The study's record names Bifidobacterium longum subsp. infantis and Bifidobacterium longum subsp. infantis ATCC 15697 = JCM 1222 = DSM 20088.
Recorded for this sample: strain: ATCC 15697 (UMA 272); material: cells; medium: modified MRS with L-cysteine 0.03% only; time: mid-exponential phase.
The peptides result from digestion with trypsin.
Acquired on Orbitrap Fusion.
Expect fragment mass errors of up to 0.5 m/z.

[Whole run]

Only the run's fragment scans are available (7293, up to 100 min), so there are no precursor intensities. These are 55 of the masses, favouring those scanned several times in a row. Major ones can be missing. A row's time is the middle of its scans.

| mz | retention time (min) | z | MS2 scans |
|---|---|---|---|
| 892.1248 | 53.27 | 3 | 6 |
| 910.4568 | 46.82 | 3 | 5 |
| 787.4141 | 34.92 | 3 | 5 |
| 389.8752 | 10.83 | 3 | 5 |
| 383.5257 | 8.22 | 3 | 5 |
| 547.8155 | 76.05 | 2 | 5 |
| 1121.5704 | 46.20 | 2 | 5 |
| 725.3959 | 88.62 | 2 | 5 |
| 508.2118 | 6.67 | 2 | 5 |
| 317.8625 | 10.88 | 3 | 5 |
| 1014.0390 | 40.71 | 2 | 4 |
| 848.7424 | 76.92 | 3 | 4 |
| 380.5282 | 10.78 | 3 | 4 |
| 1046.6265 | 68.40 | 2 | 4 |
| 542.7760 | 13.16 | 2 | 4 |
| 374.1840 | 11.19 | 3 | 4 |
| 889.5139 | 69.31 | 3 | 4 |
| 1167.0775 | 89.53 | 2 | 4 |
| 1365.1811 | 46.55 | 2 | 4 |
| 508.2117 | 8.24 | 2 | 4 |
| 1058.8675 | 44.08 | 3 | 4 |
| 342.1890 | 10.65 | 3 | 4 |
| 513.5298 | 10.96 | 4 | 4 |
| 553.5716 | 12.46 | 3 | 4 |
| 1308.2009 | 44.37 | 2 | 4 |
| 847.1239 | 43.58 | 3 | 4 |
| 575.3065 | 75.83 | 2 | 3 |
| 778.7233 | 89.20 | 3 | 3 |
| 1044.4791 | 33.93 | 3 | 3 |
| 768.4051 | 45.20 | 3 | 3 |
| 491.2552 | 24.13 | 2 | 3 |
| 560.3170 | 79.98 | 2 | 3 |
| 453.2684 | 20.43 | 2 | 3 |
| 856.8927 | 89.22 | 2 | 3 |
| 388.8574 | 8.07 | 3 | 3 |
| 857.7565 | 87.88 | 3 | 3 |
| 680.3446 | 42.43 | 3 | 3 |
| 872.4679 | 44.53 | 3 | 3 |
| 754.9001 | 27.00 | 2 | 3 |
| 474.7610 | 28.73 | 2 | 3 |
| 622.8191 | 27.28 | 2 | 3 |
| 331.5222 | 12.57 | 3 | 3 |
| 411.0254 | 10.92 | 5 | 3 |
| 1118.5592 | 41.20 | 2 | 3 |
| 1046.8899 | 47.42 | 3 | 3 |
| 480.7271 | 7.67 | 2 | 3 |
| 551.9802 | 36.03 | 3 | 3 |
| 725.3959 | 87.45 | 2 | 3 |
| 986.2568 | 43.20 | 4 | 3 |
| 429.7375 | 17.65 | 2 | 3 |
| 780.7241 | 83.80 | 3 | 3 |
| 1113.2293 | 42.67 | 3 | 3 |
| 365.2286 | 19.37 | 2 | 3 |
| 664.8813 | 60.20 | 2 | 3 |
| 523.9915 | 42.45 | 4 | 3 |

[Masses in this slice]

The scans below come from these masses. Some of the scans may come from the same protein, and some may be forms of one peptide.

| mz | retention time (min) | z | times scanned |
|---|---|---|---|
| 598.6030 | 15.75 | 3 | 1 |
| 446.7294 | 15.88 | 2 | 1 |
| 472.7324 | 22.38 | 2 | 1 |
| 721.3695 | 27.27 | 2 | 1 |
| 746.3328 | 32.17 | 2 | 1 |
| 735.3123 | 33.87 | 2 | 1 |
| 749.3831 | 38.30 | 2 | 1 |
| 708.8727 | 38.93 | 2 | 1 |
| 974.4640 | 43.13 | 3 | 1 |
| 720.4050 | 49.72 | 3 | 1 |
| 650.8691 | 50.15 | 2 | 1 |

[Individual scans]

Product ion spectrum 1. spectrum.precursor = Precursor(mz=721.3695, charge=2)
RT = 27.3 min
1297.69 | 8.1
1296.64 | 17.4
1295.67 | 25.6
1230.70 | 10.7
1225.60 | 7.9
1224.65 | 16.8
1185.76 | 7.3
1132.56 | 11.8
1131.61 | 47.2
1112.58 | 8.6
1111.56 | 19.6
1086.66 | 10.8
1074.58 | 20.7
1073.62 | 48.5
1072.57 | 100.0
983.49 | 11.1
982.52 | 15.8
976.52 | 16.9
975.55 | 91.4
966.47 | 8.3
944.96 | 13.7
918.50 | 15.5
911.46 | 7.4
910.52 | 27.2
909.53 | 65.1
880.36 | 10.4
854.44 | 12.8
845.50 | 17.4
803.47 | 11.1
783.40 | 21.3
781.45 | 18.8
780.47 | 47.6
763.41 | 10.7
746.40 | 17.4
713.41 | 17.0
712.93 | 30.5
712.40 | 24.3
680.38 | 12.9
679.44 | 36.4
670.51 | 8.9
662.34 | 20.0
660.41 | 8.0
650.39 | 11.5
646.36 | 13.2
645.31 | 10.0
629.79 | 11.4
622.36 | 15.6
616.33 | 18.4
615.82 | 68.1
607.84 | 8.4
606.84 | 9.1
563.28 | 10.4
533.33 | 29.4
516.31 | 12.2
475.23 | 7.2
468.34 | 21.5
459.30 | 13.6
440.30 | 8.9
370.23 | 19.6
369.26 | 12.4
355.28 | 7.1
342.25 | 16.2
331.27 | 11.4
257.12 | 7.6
Ranked matches:
1. AANLYETGYQLAK | 99%
Identified fragments:
1297.69 | 8.1 (n/a)
1296.64 | 17.4 (b12 M+1)
1295.67 | 25.6 (b12)
1230.70 | 10.7 (n/a)
1225.60 | 7.9 (b11 M+1)
1224.65 | 16.8 (b11)
1185.76 | 7.3 (y10)
1132.56 | 11.8 (n/a)
1131.61 | 47.2 (n/a)
1112.58 | 8.6 (b10 M+1)
1111.56 | 19.6 (b10)
1086.66 | 10.8 (n/a)
1074.58 | 20.7 (n/a)
1073.62 | 48.5 (y9 M+1)
1072.57 | 100.0 (y9)
983.49 | 11.1 (n/a)
982.52 | 15.8 (n/a)
976.52 | 16.9 (n/a)
975.55 | 91.4 (n/a)
966.47 | 8.3 (b9-NH3)
944.96 | 13.7 (n/a)
918.50 | 15.5 (n/a)
911.46 | 7.4 (n/a)
910.52 | 27.2 (y8 M+1)
909.53 | 65.1 (y8)
880.36 | 10.4 (n/a)
854.44 | 12.8 (n/a)
845.50 | 17.4 (n/a)
803.47 | 11.1 (b8-NH3)
783.40 | 21.3 (n/a)
781.45 | 18.8 (y7 M+1)
780.47 | 47.6 (y7)
763.41 | 10.7 (b7)
746.40 | 17.4 (b7-NH3)
713.41 | 17.0 (n/a)
712.93 | 30.5 (n/a)
712.40 | 24.3 (parent-H2O++)
680.38 | 12.9 (y6 M+1)
679.44 | 36.4 (y6)
670.51 | 8.9 (n/a)
662.34 | 20.0 (b6)
660.41 | 8.0 (n/a)
650.39 | 11.5 (y11++)
646.36 | 13.2 (n/a)
645.31 | 10.0 (b6-NH3)
629.79 | 11.4 (n/a)
622.36 | 15.6 (y5)
616.33 | 18.4 (n/a)
615.82 | 68.1 (n/a)
607.84 | 8.4 (n/a)
606.84 | 9.1 (n/a)
563.28 | 10.4 (n/a)
533.33 | 29.4 (b5)
516.31 | 12.2 (b5-NH3)
475.23 | 7.2 (n/a)
468.34 | 21.5 (n/a)
459.30 | 13.6 (y4)
440.30 | 8.9 (n/a)
370.23 | 19.6 (b4)
369.26 | 12.4 (n/a)
355.28 | 7.1 (n/a)
342.25 | 16.2 (a4)
331.27 | 11.4 (y3)
257.12 | 7.6 (b3)

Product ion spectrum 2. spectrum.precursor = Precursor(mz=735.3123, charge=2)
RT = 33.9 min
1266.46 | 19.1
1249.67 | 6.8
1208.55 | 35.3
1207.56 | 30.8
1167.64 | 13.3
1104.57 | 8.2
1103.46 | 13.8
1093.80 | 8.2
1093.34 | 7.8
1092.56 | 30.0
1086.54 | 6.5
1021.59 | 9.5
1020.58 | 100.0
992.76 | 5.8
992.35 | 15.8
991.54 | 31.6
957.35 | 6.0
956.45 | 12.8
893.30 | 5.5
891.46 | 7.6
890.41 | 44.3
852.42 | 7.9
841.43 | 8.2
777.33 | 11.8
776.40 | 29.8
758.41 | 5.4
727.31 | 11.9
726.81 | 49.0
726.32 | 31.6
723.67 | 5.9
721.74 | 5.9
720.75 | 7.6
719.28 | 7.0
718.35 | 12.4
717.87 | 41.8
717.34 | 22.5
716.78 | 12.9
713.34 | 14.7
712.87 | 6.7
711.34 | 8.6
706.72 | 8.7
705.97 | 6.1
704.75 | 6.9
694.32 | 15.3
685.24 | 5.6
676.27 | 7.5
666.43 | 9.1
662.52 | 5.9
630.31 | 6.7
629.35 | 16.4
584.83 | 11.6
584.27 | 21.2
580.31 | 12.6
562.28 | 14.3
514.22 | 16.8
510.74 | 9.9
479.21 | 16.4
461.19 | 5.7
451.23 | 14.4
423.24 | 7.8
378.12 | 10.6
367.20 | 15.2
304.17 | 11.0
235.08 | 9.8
Ranked matches:
1. DFDTTNFDFYGK | 99%
Identified fragments:
1266.46 | 19.1 (b10)
1249.67 | 6.8 (n/a)
1208.55 | 35.3 (n/a)
1207.56 | 30.8 (y10)
1167.64 | 13.3 (n/a)
1104.57 | 8.2 (b9 M+1)
1103.46 | 13.8 (b9)
1093.80 | 8.2 (n/a)
1093.34 | 7.8 (n/a)
1092.56 | 30.0 (y9)
1086.54 | 6.5 (b9-NH3)
1021.59 | 9.5 (n/a)
1020.58 | 100.0 (n/a)
992.76 | 5.8 (n/a)
992.35 | 15.8 (y8 M+1)
991.54 | 31.6 (y8)
957.35 | 6.0 (b8 M+1)
956.45 | 12.8 (b8)
893.30 | 5.5 (n/a)
891.46 | 7.6 (y7 M+1)
890.41 | 44.3 (y7)
852.42 | 7.9 (n/a)
841.43 | 8.2 (b7)
777.33 | 11.8 (y6 M+1)
776.40 | 29.8 (y6)
758.41 | 5.4 (y6-H2O)
727.31 | 11.9 (n/a)
726.81 | 49.0 (parent-H2O++)
726.32 | 31.6 (n/a)
723.67 | 5.9 (n/a)
721.74 | 5.9 (n/a)
720.75 | 7.6 (n/a)
719.28 | 7.0 (n/a)
718.35 | 12.4 (n/a)
717.87 | 41.8 (n/a)
717.34 | 22.5 (n/a)
716.78 | 12.9 (n/a)
713.34 | 14.7 (n/a)
712.87 | 6.7 (n/a)
711.34 | 8.6 (n/a)
706.72 | 8.7 (n/a)
705.97 | 6.1 (n/a)
704.75 | 6.9 (n/a)
694.32 | 15.3 (b6)
685.24 | 5.6 (n/a)
676.27 | 7.5 (b6-H2O)
666.43 | 9.1 (n/a)
662.52 | 5.9 (n/a)
630.31 | 6.7 (y5 M+1)
629.35 | 16.4 (y5)
584.83 | 11.6 (n/a)
584.27 | 21.2 (n/a)
580.31 | 12.6 (b5)
562.28 | 14.3 (b5-H2O)
514.22 | 16.8 (y4)
510.74 | 9.9 (n/a)
479.21 | 16.4 (b4)
461.19 | 5.7 (b4-H2O)
451.23 | 14.4 (a4)
423.24 | 7.8 (n/a)
378.12 | 10.6 (b3)
367.20 | 15.2 (y3)
304.17 | 11.0 (n/a)
235.08 | 9.8 (a2)

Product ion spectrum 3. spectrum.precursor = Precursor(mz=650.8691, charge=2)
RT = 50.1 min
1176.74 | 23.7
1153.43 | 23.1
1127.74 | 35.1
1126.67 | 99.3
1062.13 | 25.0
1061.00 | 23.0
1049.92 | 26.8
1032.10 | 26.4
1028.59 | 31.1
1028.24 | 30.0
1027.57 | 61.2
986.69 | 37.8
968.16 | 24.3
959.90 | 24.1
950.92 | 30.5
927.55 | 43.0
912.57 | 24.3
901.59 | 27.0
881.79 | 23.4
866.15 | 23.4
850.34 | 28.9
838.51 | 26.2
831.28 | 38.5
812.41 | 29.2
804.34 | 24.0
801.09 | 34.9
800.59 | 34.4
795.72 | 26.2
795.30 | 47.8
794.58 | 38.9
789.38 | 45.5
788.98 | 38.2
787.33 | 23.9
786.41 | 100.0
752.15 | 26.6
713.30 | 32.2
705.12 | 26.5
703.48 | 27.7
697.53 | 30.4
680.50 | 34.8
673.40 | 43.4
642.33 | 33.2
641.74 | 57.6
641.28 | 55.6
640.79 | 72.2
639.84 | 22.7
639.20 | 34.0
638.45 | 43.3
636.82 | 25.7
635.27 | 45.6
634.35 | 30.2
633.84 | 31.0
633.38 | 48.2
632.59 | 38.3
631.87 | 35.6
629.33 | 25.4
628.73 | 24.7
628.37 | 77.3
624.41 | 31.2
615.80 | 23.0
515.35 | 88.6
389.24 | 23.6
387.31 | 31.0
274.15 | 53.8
Ranked matches:
1. (ac)-MSIADLLQIVR | 99%
Identified fragments:
1176.74 | 23.7 (n/a)
1153.43 | 23.1 (n/a)
1127.74 | 35.1 (y10)
1126.67 | 99.3 (b10)
1062.13 | 25.0 (n/a)
1061.00 | 23.0 (n/a)
1049.92 | 26.8 (n/a)
1032.10 | 26.4 (n/a)
1028.59 | 31.1 (n/a)
1028.24 | 30.0 (n/a)
1027.57 | 61.2 (b9)
986.69 | 37.8 (n/a)
968.16 | 24.3 (n/a)
959.90 | 24.1 (n/a)
950.92 | 30.5 (n/a)
927.55 | 43.0 (y8)
912.57 | 24.3 (n/a)
901.59 | 27.0 (n/a)
881.79 | 23.4 (n/a)
866.15 | 23.4 (n/a)
850.34 | 28.9 (n/a)
838.51 | 26.2 (y7-H2O)
831.28 | 38.5 (n/a)
812.41 | 29.2 (n/a)
804.34 | 24.0 (n/a)
801.09 | 34.9 (n/a)
800.59 | 34.4 (n/a)
795.72 | 26.2 (n/a)
795.30 | 47.8 (n/a)
794.58 | 38.9 (n/a)
789.38 | 45.5 (n/a)
788.98 | 38.2 (n/a)
787.33 | 23.9 (b7 M+1)
786.41 | 100.0 (b7)
752.15 | 26.6 (n/a)
713.30 | 32.2 (n/a)
705.12 | 26.5 (n/a)
703.48 | 27.7 (n/a)
697.53 | 30.4 (n/a)
680.50 | 34.8 (n/a)
673.40 | 43.4 (b6)
642.33 | 33.2 (n/a)
641.74 | 57.6 (n/a)
641.28 | 55.6 (n/a)
640.79 | 72.2 (n/a)
639.84 | 22.7 (n/a)
639.20 | 34.0 (n/a)
638.45 | 43.3 (n/a)
636.82 | 25.7 (n/a)
635.27 | 45.6 (n/a)
634.35 | 30.2 (n/a)
633.84 | 31.0 (n/a)
633.38 | 48.2 (n/a)
632.59 | 38.3 (n/a)
631.87 | 35.6 (n/a)
629.33 | 25.4 (n/a)
628.73 | 24.7 (n/a)
628.37 | 77.3 (y5)
624.41 | 31.2 (n/a)
615.80 | 23.0 (n/a)
515.35 | 88.6 (y4)
389.24 | 23.6 (n/a)
387.31 | 31.0 (y3)
274.15 | 53.8 (y2)

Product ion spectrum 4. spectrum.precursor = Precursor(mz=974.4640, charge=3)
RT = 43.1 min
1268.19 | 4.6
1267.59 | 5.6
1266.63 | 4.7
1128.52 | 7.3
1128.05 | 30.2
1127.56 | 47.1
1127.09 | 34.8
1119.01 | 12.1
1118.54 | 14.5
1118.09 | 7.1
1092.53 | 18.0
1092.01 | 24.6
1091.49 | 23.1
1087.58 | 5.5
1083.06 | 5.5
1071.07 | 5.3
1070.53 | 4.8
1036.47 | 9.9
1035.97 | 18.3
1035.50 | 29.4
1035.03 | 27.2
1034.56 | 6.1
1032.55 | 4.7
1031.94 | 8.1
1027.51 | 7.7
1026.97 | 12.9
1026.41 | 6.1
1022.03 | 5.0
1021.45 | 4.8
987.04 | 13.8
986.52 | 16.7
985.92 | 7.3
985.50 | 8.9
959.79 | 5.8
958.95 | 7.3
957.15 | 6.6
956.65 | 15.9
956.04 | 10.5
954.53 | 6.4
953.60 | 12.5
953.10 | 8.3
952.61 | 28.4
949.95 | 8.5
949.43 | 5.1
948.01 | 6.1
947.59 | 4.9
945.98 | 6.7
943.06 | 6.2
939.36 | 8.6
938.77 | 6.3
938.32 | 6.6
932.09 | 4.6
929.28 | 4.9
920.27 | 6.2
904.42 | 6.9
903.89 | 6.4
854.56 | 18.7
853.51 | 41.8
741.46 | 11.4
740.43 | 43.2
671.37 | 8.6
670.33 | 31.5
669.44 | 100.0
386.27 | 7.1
Ranked matches: not identified

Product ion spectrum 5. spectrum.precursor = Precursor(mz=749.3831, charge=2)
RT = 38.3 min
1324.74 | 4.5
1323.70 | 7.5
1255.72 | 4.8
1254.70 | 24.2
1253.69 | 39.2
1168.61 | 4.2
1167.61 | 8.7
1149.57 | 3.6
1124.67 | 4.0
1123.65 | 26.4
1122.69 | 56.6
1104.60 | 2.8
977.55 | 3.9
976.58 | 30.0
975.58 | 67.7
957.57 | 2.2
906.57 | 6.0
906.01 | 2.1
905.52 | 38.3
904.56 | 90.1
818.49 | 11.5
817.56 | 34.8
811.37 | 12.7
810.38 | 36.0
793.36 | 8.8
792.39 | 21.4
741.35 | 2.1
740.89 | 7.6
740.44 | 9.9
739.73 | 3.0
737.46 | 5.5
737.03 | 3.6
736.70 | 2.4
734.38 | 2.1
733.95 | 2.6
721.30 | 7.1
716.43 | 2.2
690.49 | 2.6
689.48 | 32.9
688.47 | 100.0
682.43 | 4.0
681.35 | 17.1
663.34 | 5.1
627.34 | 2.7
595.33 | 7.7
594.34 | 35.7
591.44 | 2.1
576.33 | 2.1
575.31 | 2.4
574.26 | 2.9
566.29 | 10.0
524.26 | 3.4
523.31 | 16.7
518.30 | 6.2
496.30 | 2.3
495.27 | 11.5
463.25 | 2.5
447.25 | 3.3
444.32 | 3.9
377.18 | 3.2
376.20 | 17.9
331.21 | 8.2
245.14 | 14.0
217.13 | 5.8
Ranked matches:
1. PFMFASEPFLGVR | 99%
Identified fragments:
1324.74 | 4.5 (b12 M+1)
1323.70 | 7.5 (b12)
1255.72 | 4.8 (n/a)
1254.70 | 24.2 (y11 M+1)
1253.69 | 39.2 (y11)
1168.61 | 4.2 (b10 M+1)
1167.61 | 8.7 (b10)
1149.57 | 3.6 (b10-H2O)
1124.67 | 4.0 (n/a)
1123.65 | 26.4 (y10 M+1)
1122.69 | 56.6 (y10)
1104.60 | 2.8 (y10-H2O)
977.55 | 3.9 (n/a)
976.58 | 30.0 (y9 M+1)
975.58 | 67.7 (y9)
957.57 | 2.2 (y9-H2O)
906.57 | 6.0 (n/a)
906.01 | 2.1 (n/a)
905.52 | 38.3 (y8 M+1)
904.56 | 90.1 (y8)
818.49 | 11.5 (y7 M+1)
817.56 | 34.8 (y7)
811.37 | 12.7 (b7 M+1)
810.38 | 36.0 (b7)
793.36 | 8.8 (b7-H2O M+1)
792.39 | 21.4 (b7-H2O)
741.35 | 2.1 (n/a)
740.89 | 7.6 (n/a)
740.44 | 9.9 (parent-H2O++)
739.73 | 3.0 (n/a)
737.46 | 5.5 (n/a)
737.03 | 3.6 (n/a)
736.70 | 2.4 (n/a)
734.38 | 2.1 (n/a)
733.95 | 2.6 (n/a)
721.30 | 7.1 (n/a)
716.43 | 2.2 (n/a)
690.49 | 2.6 (n/a)
689.48 | 32.9 (y6 M+1)
688.47 | 100.0 (y6)
682.43 | 4.0 (b6 M+1)
681.35 | 17.1 (b6)
663.34 | 5.1 (b6-H2O)
627.34 | 2.7 (y11++)
595.33 | 7.7 (b5 M+1)
594.34 | 35.7 (b5)
591.44 | 2.1 (y5)
576.33 | 2.1 (n/a)
575.31 | 2.4 (n/a)
574.26 | 2.9 (n/a)
566.29 | 10.0 (a5)
524.26 | 3.4 (b4 M+1)
523.31 | 16.7 (b4)
518.30 | 6.2 (n/a)
496.30 | 2.3 (n/a)
495.27 | 11.5 (a4)
463.25 | 2.5 (n/a)
447.25 | 3.3 (n/a)
444.32 | 3.9 (y4)
377.18 | 3.2 (b3 M+1)
376.20 | 17.9 (b3)
331.21 | 8.2 (y3)
245.14 | 14.0 (b2)
217.13 | 5.8 (a2)

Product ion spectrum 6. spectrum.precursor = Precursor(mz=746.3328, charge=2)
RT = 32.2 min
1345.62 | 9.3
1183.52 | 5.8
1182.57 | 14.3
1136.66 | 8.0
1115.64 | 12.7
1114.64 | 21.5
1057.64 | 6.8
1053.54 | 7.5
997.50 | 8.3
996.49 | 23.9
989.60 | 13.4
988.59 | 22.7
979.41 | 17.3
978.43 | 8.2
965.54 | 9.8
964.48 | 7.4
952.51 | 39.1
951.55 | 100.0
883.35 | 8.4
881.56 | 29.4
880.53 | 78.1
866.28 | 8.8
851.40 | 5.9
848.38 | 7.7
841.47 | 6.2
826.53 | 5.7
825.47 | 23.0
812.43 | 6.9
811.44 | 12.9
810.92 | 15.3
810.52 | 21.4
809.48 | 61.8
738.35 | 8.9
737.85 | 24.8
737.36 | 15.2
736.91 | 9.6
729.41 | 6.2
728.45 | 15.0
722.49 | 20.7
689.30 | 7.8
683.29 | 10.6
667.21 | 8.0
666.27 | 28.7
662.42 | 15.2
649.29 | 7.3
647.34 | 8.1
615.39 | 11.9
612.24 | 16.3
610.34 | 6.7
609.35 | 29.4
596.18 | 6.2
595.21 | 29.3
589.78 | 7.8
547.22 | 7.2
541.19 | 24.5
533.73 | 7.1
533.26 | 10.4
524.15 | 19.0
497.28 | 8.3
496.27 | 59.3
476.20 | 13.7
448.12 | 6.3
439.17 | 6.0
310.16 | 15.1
Ranked matches:
1. C[+45.9877]GGNYAASLLGEYK | 90%
Identified fragments:
1345.62 | 9.3 (b13)
1183.52 | 5.8 (b12 M+1)
1182.57 | 14.3 (b12)
1136.66 | 8.0 (n/a)
1115.64 | 12.7 (y10 M+1)
1114.64 | 21.5 (y10)
1057.64 | 6.8 (n/a)
1053.54 | 7.5 (b11)
997.50 | 8.3 (b10 M+1)
996.49 | 23.9 (b10)
989.60 | 13.4 (n/a)
988.59 | 22.7 (n/a)
979.41 | 17.3 (b10-NH3)
978.43 | 8.2 (b10-H2O)
965.54 | 9.8 (n/a)
964.48 | 7.4 (n/a)
952.51 | 39.1 (y9 M+1)
951.55 | 100.0 (y9)
883.35 | 8.4 (b9)
881.56 | 29.4 (y8 M+1)
880.53 | 78.1 (y8)
866.28 | 8.8 (b9-NH3)
851.40 | 5.9 (n/a)
848.38 | 7.7 (n/a)
841.47 | 6.2 (n/a)
826.53 | 5.7 (n/a)
825.47 | 23.0 (n/a)
812.43 | 6.9 (n/a)
811.44 | 12.9 (n/a)
810.92 | 15.3 (n/a)
810.52 | 21.4 (y7 M+1)
809.48 | 61.8 (y7)
738.35 | 8.9 (n/a)
737.85 | 24.8 (n/a)
737.36 | 15.2 (parent-H2O++)
736.91 | 9.6 (n/a)
729.41 | 6.2 (n/a)
728.45 | 15.0 (n/a)
722.49 | 20.7 (y6)
689.30 | 7.8 (n/a)
683.29 | 10.6 (b7)
667.21 | 8.0 (b7-NH3 M+1)
666.27 | 28.7 (b7-NH3)
662.42 | 15.2 (n/a)
649.29 | 7.3 (n/a)
647.34 | 8.1 (n/a)
615.39 | 11.9 (n/a)
612.24 | 16.3 (b6)
610.34 | 6.7 (y5 M+1)
609.35 | 29.4 (y5)
596.18 | 6.2 (b6-NH3 M+1)
595.21 | 29.3 (b6-NH3)
589.78 | 7.8 (n/a)
547.22 | 7.2 (n/a)
541.19 | 24.5 (b5)
533.73 | 7.1 (n/a)
533.26 | 10.4 (n/a)
524.15 | 19.0 (b5-NH3)
497.28 | 8.3 (y4 M+1)
496.27 | 59.3 (y4)
476.20 | 13.7 (y9++)
448.12 | 6.3 (n/a)
439.17 | 6.0 (y3)
310.16 | 15.1 (y2)

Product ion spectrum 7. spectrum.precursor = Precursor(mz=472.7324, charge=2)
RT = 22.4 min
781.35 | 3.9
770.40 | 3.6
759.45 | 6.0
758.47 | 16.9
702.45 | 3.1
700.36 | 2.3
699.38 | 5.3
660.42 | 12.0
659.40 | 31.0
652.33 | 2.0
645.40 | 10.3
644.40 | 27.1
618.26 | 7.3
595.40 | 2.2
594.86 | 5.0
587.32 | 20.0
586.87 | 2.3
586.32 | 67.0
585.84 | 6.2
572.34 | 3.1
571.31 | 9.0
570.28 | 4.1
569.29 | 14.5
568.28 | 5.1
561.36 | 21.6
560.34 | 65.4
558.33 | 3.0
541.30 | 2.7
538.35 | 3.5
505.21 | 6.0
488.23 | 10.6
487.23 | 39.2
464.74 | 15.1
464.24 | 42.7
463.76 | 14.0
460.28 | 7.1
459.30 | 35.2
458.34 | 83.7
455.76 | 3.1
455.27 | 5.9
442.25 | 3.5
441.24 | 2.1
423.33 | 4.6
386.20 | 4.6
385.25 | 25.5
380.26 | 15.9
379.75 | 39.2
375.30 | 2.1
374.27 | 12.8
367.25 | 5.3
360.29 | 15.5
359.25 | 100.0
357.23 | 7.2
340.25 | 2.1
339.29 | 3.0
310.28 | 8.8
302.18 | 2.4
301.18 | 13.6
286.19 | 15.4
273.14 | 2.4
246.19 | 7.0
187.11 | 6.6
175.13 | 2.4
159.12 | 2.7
Ranked matches:
1. DANWVPSR | 99%
Identified fragments:
781.35 | 3.9 (n/a)
770.40 | 3.6 (b7)
759.45 | 6.0 (y6 M+1)
758.47 | 16.9 (y6)
702.45 | 3.1 (n/a)
700.36 | 2.3 (n/a)
699.38 | 5.3 (n/a)
660.42 | 12.0 (n/a)
659.40 | 31.0 (n/a)
652.33 | 2.0 (n/a)
645.40 | 10.3 (y5 M+1)
644.40 | 27.1 (y5)
618.26 | 7.3 (n/a)
595.40 | 2.2 (n/a)
594.86 | 5.0 (n/a)
587.32 | 20.0 (n/a)
586.87 | 2.3 (n/a)
586.32 | 67.0 (b5)
585.84 | 6.2 (n/a)
572.34 | 3.1 (n/a)
571.31 | 9.0 (n/a)
570.28 | 4.1 (b5-NH3 M+1)
569.29 | 14.5 (b5-NH3)
568.28 | 5.1 (b5-H2O)
561.36 | 21.6 (n/a)
560.34 | 65.4 (n/a)
558.33 | 3.0 (a5)
541.30 | 2.7 (n/a)
538.35 | 3.5 (n/a)
505.21 | 6.0 (n/a)
488.23 | 10.6 (b4 M+1)
487.23 | 39.2 (b4)
464.74 | 15.1 (n/a)
464.24 | 42.7 (n/a)
463.76 | 14.0 (parent-H2O++)
460.28 | 7.1 (n/a)
459.30 | 35.2 (y4 M+1)
458.34 | 83.7 (y4)
455.76 | 3.1 (n/a)
455.27 | 5.9 (n/a)
442.25 | 3.5 (n/a)
441.24 | 2.1 (n/a)
423.33 | 4.6 (n/a)
386.20 | 4.6 (n/a)
385.25 | 25.5 (n/a)
380.26 | 15.9 (n/a)
379.75 | 39.2 (y6++)
375.30 | 2.1 (n/a)
374.27 | 12.8 (n/a)
367.25 | 5.3 (n/a)
360.29 | 15.5 (y3 M+1)
359.25 | 100.0 (y3)
357.23 | 7.2 (n/a)
340.25 | 2.1 (n/a)
339.29 | 3.0 (n/a)
310.28 | 8.8 (n/a)
302.18 | 2.4 (n/a)
301.18 | 13.6 (b3)
286.19 | 15.4 (n/a)
273.14 | 2.4 (a3)
246.19 | 7.0 (n/a)
187.11 | 6.6 (b2)
175.13 | 2.4 (y1)
159.12 | 2.7 (n/a)

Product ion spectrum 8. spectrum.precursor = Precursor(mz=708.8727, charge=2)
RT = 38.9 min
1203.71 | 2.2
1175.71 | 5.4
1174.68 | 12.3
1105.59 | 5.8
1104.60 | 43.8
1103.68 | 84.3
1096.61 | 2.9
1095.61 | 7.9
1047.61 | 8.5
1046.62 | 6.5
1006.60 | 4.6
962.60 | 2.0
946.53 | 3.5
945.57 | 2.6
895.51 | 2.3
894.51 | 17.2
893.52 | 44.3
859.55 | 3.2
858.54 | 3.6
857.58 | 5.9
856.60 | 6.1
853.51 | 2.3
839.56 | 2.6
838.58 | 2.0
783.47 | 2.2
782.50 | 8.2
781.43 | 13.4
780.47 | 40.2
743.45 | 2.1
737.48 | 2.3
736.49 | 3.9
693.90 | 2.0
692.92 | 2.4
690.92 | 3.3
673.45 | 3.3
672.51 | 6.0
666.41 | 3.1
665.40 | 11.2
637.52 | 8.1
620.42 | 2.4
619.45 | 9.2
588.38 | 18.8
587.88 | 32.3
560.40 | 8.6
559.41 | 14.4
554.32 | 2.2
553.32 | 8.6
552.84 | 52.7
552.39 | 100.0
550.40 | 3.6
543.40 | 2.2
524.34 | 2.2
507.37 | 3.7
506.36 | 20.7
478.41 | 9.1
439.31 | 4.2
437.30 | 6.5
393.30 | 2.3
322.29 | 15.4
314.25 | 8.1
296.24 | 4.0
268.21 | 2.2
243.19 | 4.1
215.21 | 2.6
Ranked matches:
1. ELAPILDDLDFR | 99%
Identified fragments:
1203.71 | 2.2 (n/a)
1175.71 | 5.4 (y10 M+1)
1174.68 | 12.3 (y10)
1105.59 | 5.8 (n/a)
1104.60 | 43.8 (y9 M+1)
1103.68 | 84.3 (y9)
1096.61 | 2.9 (b10 M+1)
1095.61 | 7.9 (b10)
1047.61 | 8.5 (n/a)
1046.62 | 6.5 (n/a)
1006.60 | 4.6 (y8)
962.60 | 2.0 (b9-H2O)
946.53 | 3.5 (n/a)
945.57 | 2.6 (n/a)
895.51 | 2.3 (n/a)
894.51 | 17.2 (y7 M+1)
893.52 | 44.3 (y7)
859.55 | 3.2 (n/a)
858.54 | 3.6 (n/a)
857.58 | 5.9 (n/a)
856.60 | 6.1 (n/a)
853.51 | 2.3 (n/a)
839.56 | 2.6 (a8)
838.58 | 2.0 (n/a)
783.47 | 2.2 (n/a)
782.50 | 8.2 (n/a)
781.43 | 13.4 (y6 M+1)
780.47 | 40.2 (y6)
743.45 | 2.1 (n/a)
737.48 | 2.3 (n/a)
736.49 | 3.9 (n/a)
693.90 | 2.0 (n/a)
692.92 | 2.4 (n/a)
690.92 | 3.3 (n/a)
673.45 | 3.3 (n/a)
672.51 | 6.0 (n/a)
666.41 | 3.1 (y5 M+1)
665.40 | 11.2 (y5)
637.52 | 8.1 (b6)
620.42 | 2.4 (b6-H2O M+1)
619.45 | 9.2 (b6-H2O)
588.38 | 18.8 (n/a)
587.88 | 32.3 (y10++)
560.40 | 8.6 (n/a)
559.41 | 14.4 (n/a)
554.32 | 2.2 (n/a)
553.32 | 8.6 (n/a)
552.84 | 52.7 (n/a)
552.39 | 100.0 (y9++)
550.40 | 3.6 (y4)
543.40 | 2.2 (n/a)
524.34 | 2.2 (b5)
507.37 | 3.7 (n/a)
506.36 | 20.7 (b5-H2O)
478.41 | 9.1 (n/a)
439.31 | 4.2 (n/a)
437.30 | 6.5 (y3)
393.30 | 2.3 (b4-H2O)
322.29 | 15.4 (y2)
314.25 | 8.1 (b3)
296.24 | 4.0 (b3-H2O)
268.21 | 2.2 (n/a)
243.19 | 4.1 (b2)
215.21 | 2.6 (a2)

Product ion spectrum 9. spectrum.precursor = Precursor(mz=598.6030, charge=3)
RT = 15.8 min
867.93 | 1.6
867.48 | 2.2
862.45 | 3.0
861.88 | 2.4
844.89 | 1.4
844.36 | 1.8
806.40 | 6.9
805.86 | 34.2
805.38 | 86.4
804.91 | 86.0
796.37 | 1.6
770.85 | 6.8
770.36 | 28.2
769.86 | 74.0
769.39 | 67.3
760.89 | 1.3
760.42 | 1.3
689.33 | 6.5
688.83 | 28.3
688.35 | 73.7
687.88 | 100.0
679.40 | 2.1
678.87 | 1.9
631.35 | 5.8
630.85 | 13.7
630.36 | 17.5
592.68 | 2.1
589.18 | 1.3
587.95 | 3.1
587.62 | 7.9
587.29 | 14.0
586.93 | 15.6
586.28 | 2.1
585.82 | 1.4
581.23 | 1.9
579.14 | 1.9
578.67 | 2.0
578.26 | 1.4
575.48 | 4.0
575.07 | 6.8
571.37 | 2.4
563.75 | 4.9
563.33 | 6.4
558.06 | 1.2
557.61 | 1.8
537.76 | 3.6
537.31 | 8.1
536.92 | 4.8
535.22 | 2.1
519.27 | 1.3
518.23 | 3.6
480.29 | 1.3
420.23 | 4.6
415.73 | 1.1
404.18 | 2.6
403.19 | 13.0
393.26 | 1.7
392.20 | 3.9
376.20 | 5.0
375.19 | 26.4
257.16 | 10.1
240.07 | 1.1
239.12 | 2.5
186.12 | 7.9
Ranked matches:
1. ANAYDADNESHSTATVK | 99%
Identified fragments:
867.93 | 1.6 (n/a)
867.48 | 2.2 (n/a)
862.45 | 3.0 (n/a)
861.88 | 2.4 (y16++)
844.89 | 1.4 (n/a)
844.36 | 1.8 (n/a)
806.40 | 6.9 (n/a)
805.86 | 34.2 (n/a)
805.38 | 86.4 (n/a)
804.91 | 86.0 (y15++)
796.37 | 1.6 (n/a)
770.85 | 6.8 (n/a)
770.36 | 28.2 (n/a)
769.86 | 74.0 (n/a)
769.39 | 67.3 (y14++)
760.89 | 1.3 (n/a)
760.42 | 1.3 (n/a)
689.33 | 6.5 (n/a)
688.83 | 28.3 (n/a)
688.35 | 73.7 (n/a)
687.88 | 100.0 (y13++)
679.40 | 2.1 (n/a)
678.87 | 1.9 (n/a)
631.35 | 5.8 (n/a)
630.85 | 13.7 (n/a)
630.36 | 17.5 (y12++)
592.68 | 2.1 (n/a)
589.18 | 1.3 (n/a)
587.95 | 3.1 (n/a)
587.62 | 7.9 (n/a)
587.29 | 14.0 (n/a)
586.93 | 15.6 (n/a)
586.28 | 2.1 (n/a)
585.82 | 1.4 (n/a)
581.23 | 1.9 (n/a)
579.14 | 1.9 (n/a)
578.67 | 2.0 (n/a)
578.26 | 1.4 (n/a)
575.48 | 4.0 (n/a)
575.07 | 6.8 (n/a)
571.37 | 2.4 (n/a)
563.75 | 4.9 (n/a)
563.33 | 6.4 (n/a)
558.06 | 1.2 (n/a)
557.61 | 1.8 (n/a)
537.76 | 3.6 (n/a)
537.31 | 8.1 (y10++ or y15+++)
536.92 | 4.8 (n/a)
535.22 | 2.1 (b5)
519.27 | 1.3 (n/a)
518.23 | 3.6 (b5-NH3)
480.29 | 1.3 (n/a)
420.23 | 4.6 (b4)
415.73 | 1.1 (n/a)
404.18 | 2.6 (b4-NH3 M+1)
403.19 | 13.0 (b4-NH3)
393.26 | 1.7 (n/a)
392.20 | 3.9 (n/a)
376.20 | 5.0 (n/a)
375.19 | 26.4 (n/a)
257.16 | 10.1 (b3)
240.07 | 1.1 (n/a)
239.12 | 2.5 (b3-H2O)
186.12 | 7.9 (b2)

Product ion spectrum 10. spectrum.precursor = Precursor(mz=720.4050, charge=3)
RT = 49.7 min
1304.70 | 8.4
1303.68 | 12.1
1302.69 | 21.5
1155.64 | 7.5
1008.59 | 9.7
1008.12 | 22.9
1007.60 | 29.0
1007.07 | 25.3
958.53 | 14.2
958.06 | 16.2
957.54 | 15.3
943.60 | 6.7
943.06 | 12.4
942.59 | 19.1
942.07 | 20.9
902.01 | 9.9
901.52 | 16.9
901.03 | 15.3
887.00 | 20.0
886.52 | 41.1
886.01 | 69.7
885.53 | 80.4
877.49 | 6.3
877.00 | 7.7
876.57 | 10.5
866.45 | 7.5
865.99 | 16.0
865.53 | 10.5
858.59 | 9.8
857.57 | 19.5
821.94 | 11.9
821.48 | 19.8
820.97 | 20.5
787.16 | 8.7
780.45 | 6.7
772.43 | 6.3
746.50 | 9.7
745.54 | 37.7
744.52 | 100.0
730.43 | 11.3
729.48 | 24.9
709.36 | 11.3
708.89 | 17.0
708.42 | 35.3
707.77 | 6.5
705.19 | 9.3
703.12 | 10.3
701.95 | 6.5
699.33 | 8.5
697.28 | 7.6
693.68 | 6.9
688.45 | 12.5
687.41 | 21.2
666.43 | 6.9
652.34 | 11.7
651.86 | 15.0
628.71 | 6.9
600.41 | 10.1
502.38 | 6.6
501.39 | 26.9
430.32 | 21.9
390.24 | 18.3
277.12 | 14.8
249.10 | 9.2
Ranked matches:
1. LYLPELPVDDFLGSVAALVK | 99%
Identified fragments:
1304.70 | 8.4 (n/a)
1303.68 | 12.1 (b11 M+1)
1302.69 | 21.5 (b11)
1155.64 | 7.5 (b10)
1008.59 | 9.7 (n/a)
1008.12 | 22.9 (n/a)
1007.60 | 29.0 (n/a)
1007.07 | 25.3 (b19++)
958.53 | 14.2 (n/a)
958.06 | 16.2 (n/a)
957.54 | 15.3 (b18++)
943.60 | 6.7 (n/a)
943.06 | 12.4 (n/a)
942.59 | 19.1 (n/a)
942.07 | 20.9 (y18++)
902.01 | 9.9 (n/a)
901.52 | 16.9 (n/a)
901.03 | 15.3 (b17++)
887.00 | 20.0 (n/a)
886.52 | 41.1 (n/a)
886.01 | 69.7 (n/a)
885.53 | 80.4 (y17++)
877.49 | 6.3 (n/a)
877.00 | 7.7 (n/a)
876.57 | 10.5 (y17-H2O++)
866.45 | 7.5 (n/a)
865.99 | 16.0 (n/a)
865.53 | 10.5 (b16++)
858.59 | 9.8 (y9 M+1)
857.57 | 19.5 (y9)
821.94 | 11.9 (n/a)
821.48 | 19.8 (n/a)
820.97 | 20.5 (b15-H2O++)
787.16 | 8.7 (n/a)
780.45 | 6.7 (b14++)
772.43 | 6.3 (y15++)
746.50 | 9.7 (n/a)
745.54 | 37.7 (y8 M+1)
744.52 | 100.0 (y8)
730.43 | 11.3 (b6 M+1)
729.48 | 24.9 (b6)
709.36 | 11.3 (n/a)
708.89 | 17.0 (n/a)
708.42 | 35.3 (b12++)
707.77 | 6.5 (n/a)
705.19 | 9.3 (n/a)
703.12 | 10.3 (n/a)
701.95 | 6.5 (n/a)
699.33 | 8.5 (n/a)
697.28 | 7.6 (n/a)
693.68 | 6.9 (n/a)
688.45 | 12.5 (y7 M+1)
687.41 | 21.2 (y7)
666.43 | 6.9 (n/a)
652.34 | 11.7 (n/a)
651.86 | 15.0 (b11++)
628.71 | 6.9 (n/a)
600.41 | 10.1 (y6)
502.38 | 6.6 (y5 M+1)
501.39 | 26.9 (y5)
430.32 | 21.9 (y4)
390.24 | 18.3 (b3)
277.12 | 14.8 (b2)
249.10 | 9.2 (a2)

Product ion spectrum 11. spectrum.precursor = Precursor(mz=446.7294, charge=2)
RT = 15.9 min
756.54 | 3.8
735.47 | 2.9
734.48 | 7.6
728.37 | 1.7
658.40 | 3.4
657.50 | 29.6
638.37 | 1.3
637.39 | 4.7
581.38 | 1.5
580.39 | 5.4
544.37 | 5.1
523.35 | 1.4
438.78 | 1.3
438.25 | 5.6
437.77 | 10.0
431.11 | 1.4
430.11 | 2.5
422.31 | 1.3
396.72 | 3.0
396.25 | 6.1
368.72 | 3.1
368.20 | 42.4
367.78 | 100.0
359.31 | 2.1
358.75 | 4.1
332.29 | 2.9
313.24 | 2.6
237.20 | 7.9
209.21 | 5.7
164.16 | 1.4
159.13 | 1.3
Ranked matches:
1. TGPGGTGFAK | 99%
Identified fragments:
756.54 | 3.8 (n/a)
735.47 | 2.9 (y8 M+1)
734.48 | 7.6 (y8)
728.37 | 1.7 (n/a)
658.40 | 3.4 (b8-H2O M+1)
657.50 | 29.6 (b8-H2O)
638.37 | 1.3 (y7 M+1)
637.39 | 4.7 (y7)
581.38 | 1.5 (y6 M+1)
580.39 | 5.4 (y6)
544.37 | 5.1 (n/a)
523.35 | 1.4 (n/a)
438.78 | 1.3 (n/a)
438.25 | 5.6 (n/a)
437.77 | 10.0 (parent-H2O++)
431.11 | 1.4 (n/a)
430.11 | 2.5 (n/a)
422.31 | 1.3 (y4)
396.72 | 3.0 (n/a)
396.25 | 6.1 (y9++)
368.72 | 3.1 (n/a)
368.20 | 42.4 (n/a)
367.78 | 100.0 (y8++)
359.31 | 2.1 (n/a)
358.75 | 4.1 (n/a)
332.29 | 2.9 (n/a)
313.24 | 2.6 (b4)
237.20 | 7.9 (n/a)
209.21 | 5.7 (n/a)
164.16 | 1.4 (n/a)
159.13 | 1.3 (n/a)

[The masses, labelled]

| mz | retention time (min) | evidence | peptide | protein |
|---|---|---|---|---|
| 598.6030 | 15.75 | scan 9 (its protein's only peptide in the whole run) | ANAYDADNESHSTATVK | ABC3 transporter permease C-terminal domain-containing protein (B7GUQ2) (rests on one peptide) |
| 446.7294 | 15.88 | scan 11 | TGPGGTGFAK | branched-chain-amino-acid transaminase (B7GS73) |
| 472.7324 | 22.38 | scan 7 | DANWVPSR | branched-chain-amino-acid transaminase (B7GS73) |
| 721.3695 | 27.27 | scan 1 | AANLYETGYQLAK | Neprilysin (B7GPH1) |
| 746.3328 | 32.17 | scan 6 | C[+45.9877]GGNYAASLLGEYK | branched-chain-amino-acid transaminase (B7GS73) |
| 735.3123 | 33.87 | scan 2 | DFDTTNFDFYGK | Neprilysin (B7GPH1) |
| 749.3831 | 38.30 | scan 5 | PFMFASEPFLGVR | branched-chain-amino-acid transaminase (B7GS73) |
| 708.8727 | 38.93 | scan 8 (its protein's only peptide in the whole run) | ELAPILDDLDFR | Glutamate--cysteine ligase (B7GPJ5) (rests on one peptide) |
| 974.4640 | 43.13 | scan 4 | not assigned | - |
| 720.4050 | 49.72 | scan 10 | LYLPELPVDDFLGSVAALVK | branched-chain-amino-acid transaminase (B7GS73) |
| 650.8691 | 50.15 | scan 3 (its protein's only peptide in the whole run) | (ac)-MSIADLLQIVR | non-specific protein-tyrosine kinase (A0A395XYP7) (rests on one peptide) |

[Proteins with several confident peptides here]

- Scans 1 and 2: 2 peptides of Neprilysin (Blon_0591, B7GPH1). These scans cover residues 338-349 and 459-471 of its 724 residues.
- Scans 5, 6, 7, 10 and 11: 5 peptides of branched-chain-amino-acid transaminase (Blon_1574, B7GS73). These scans cover residues 120-139, 141-148, 157-169 and 205-228 of its 375 residues.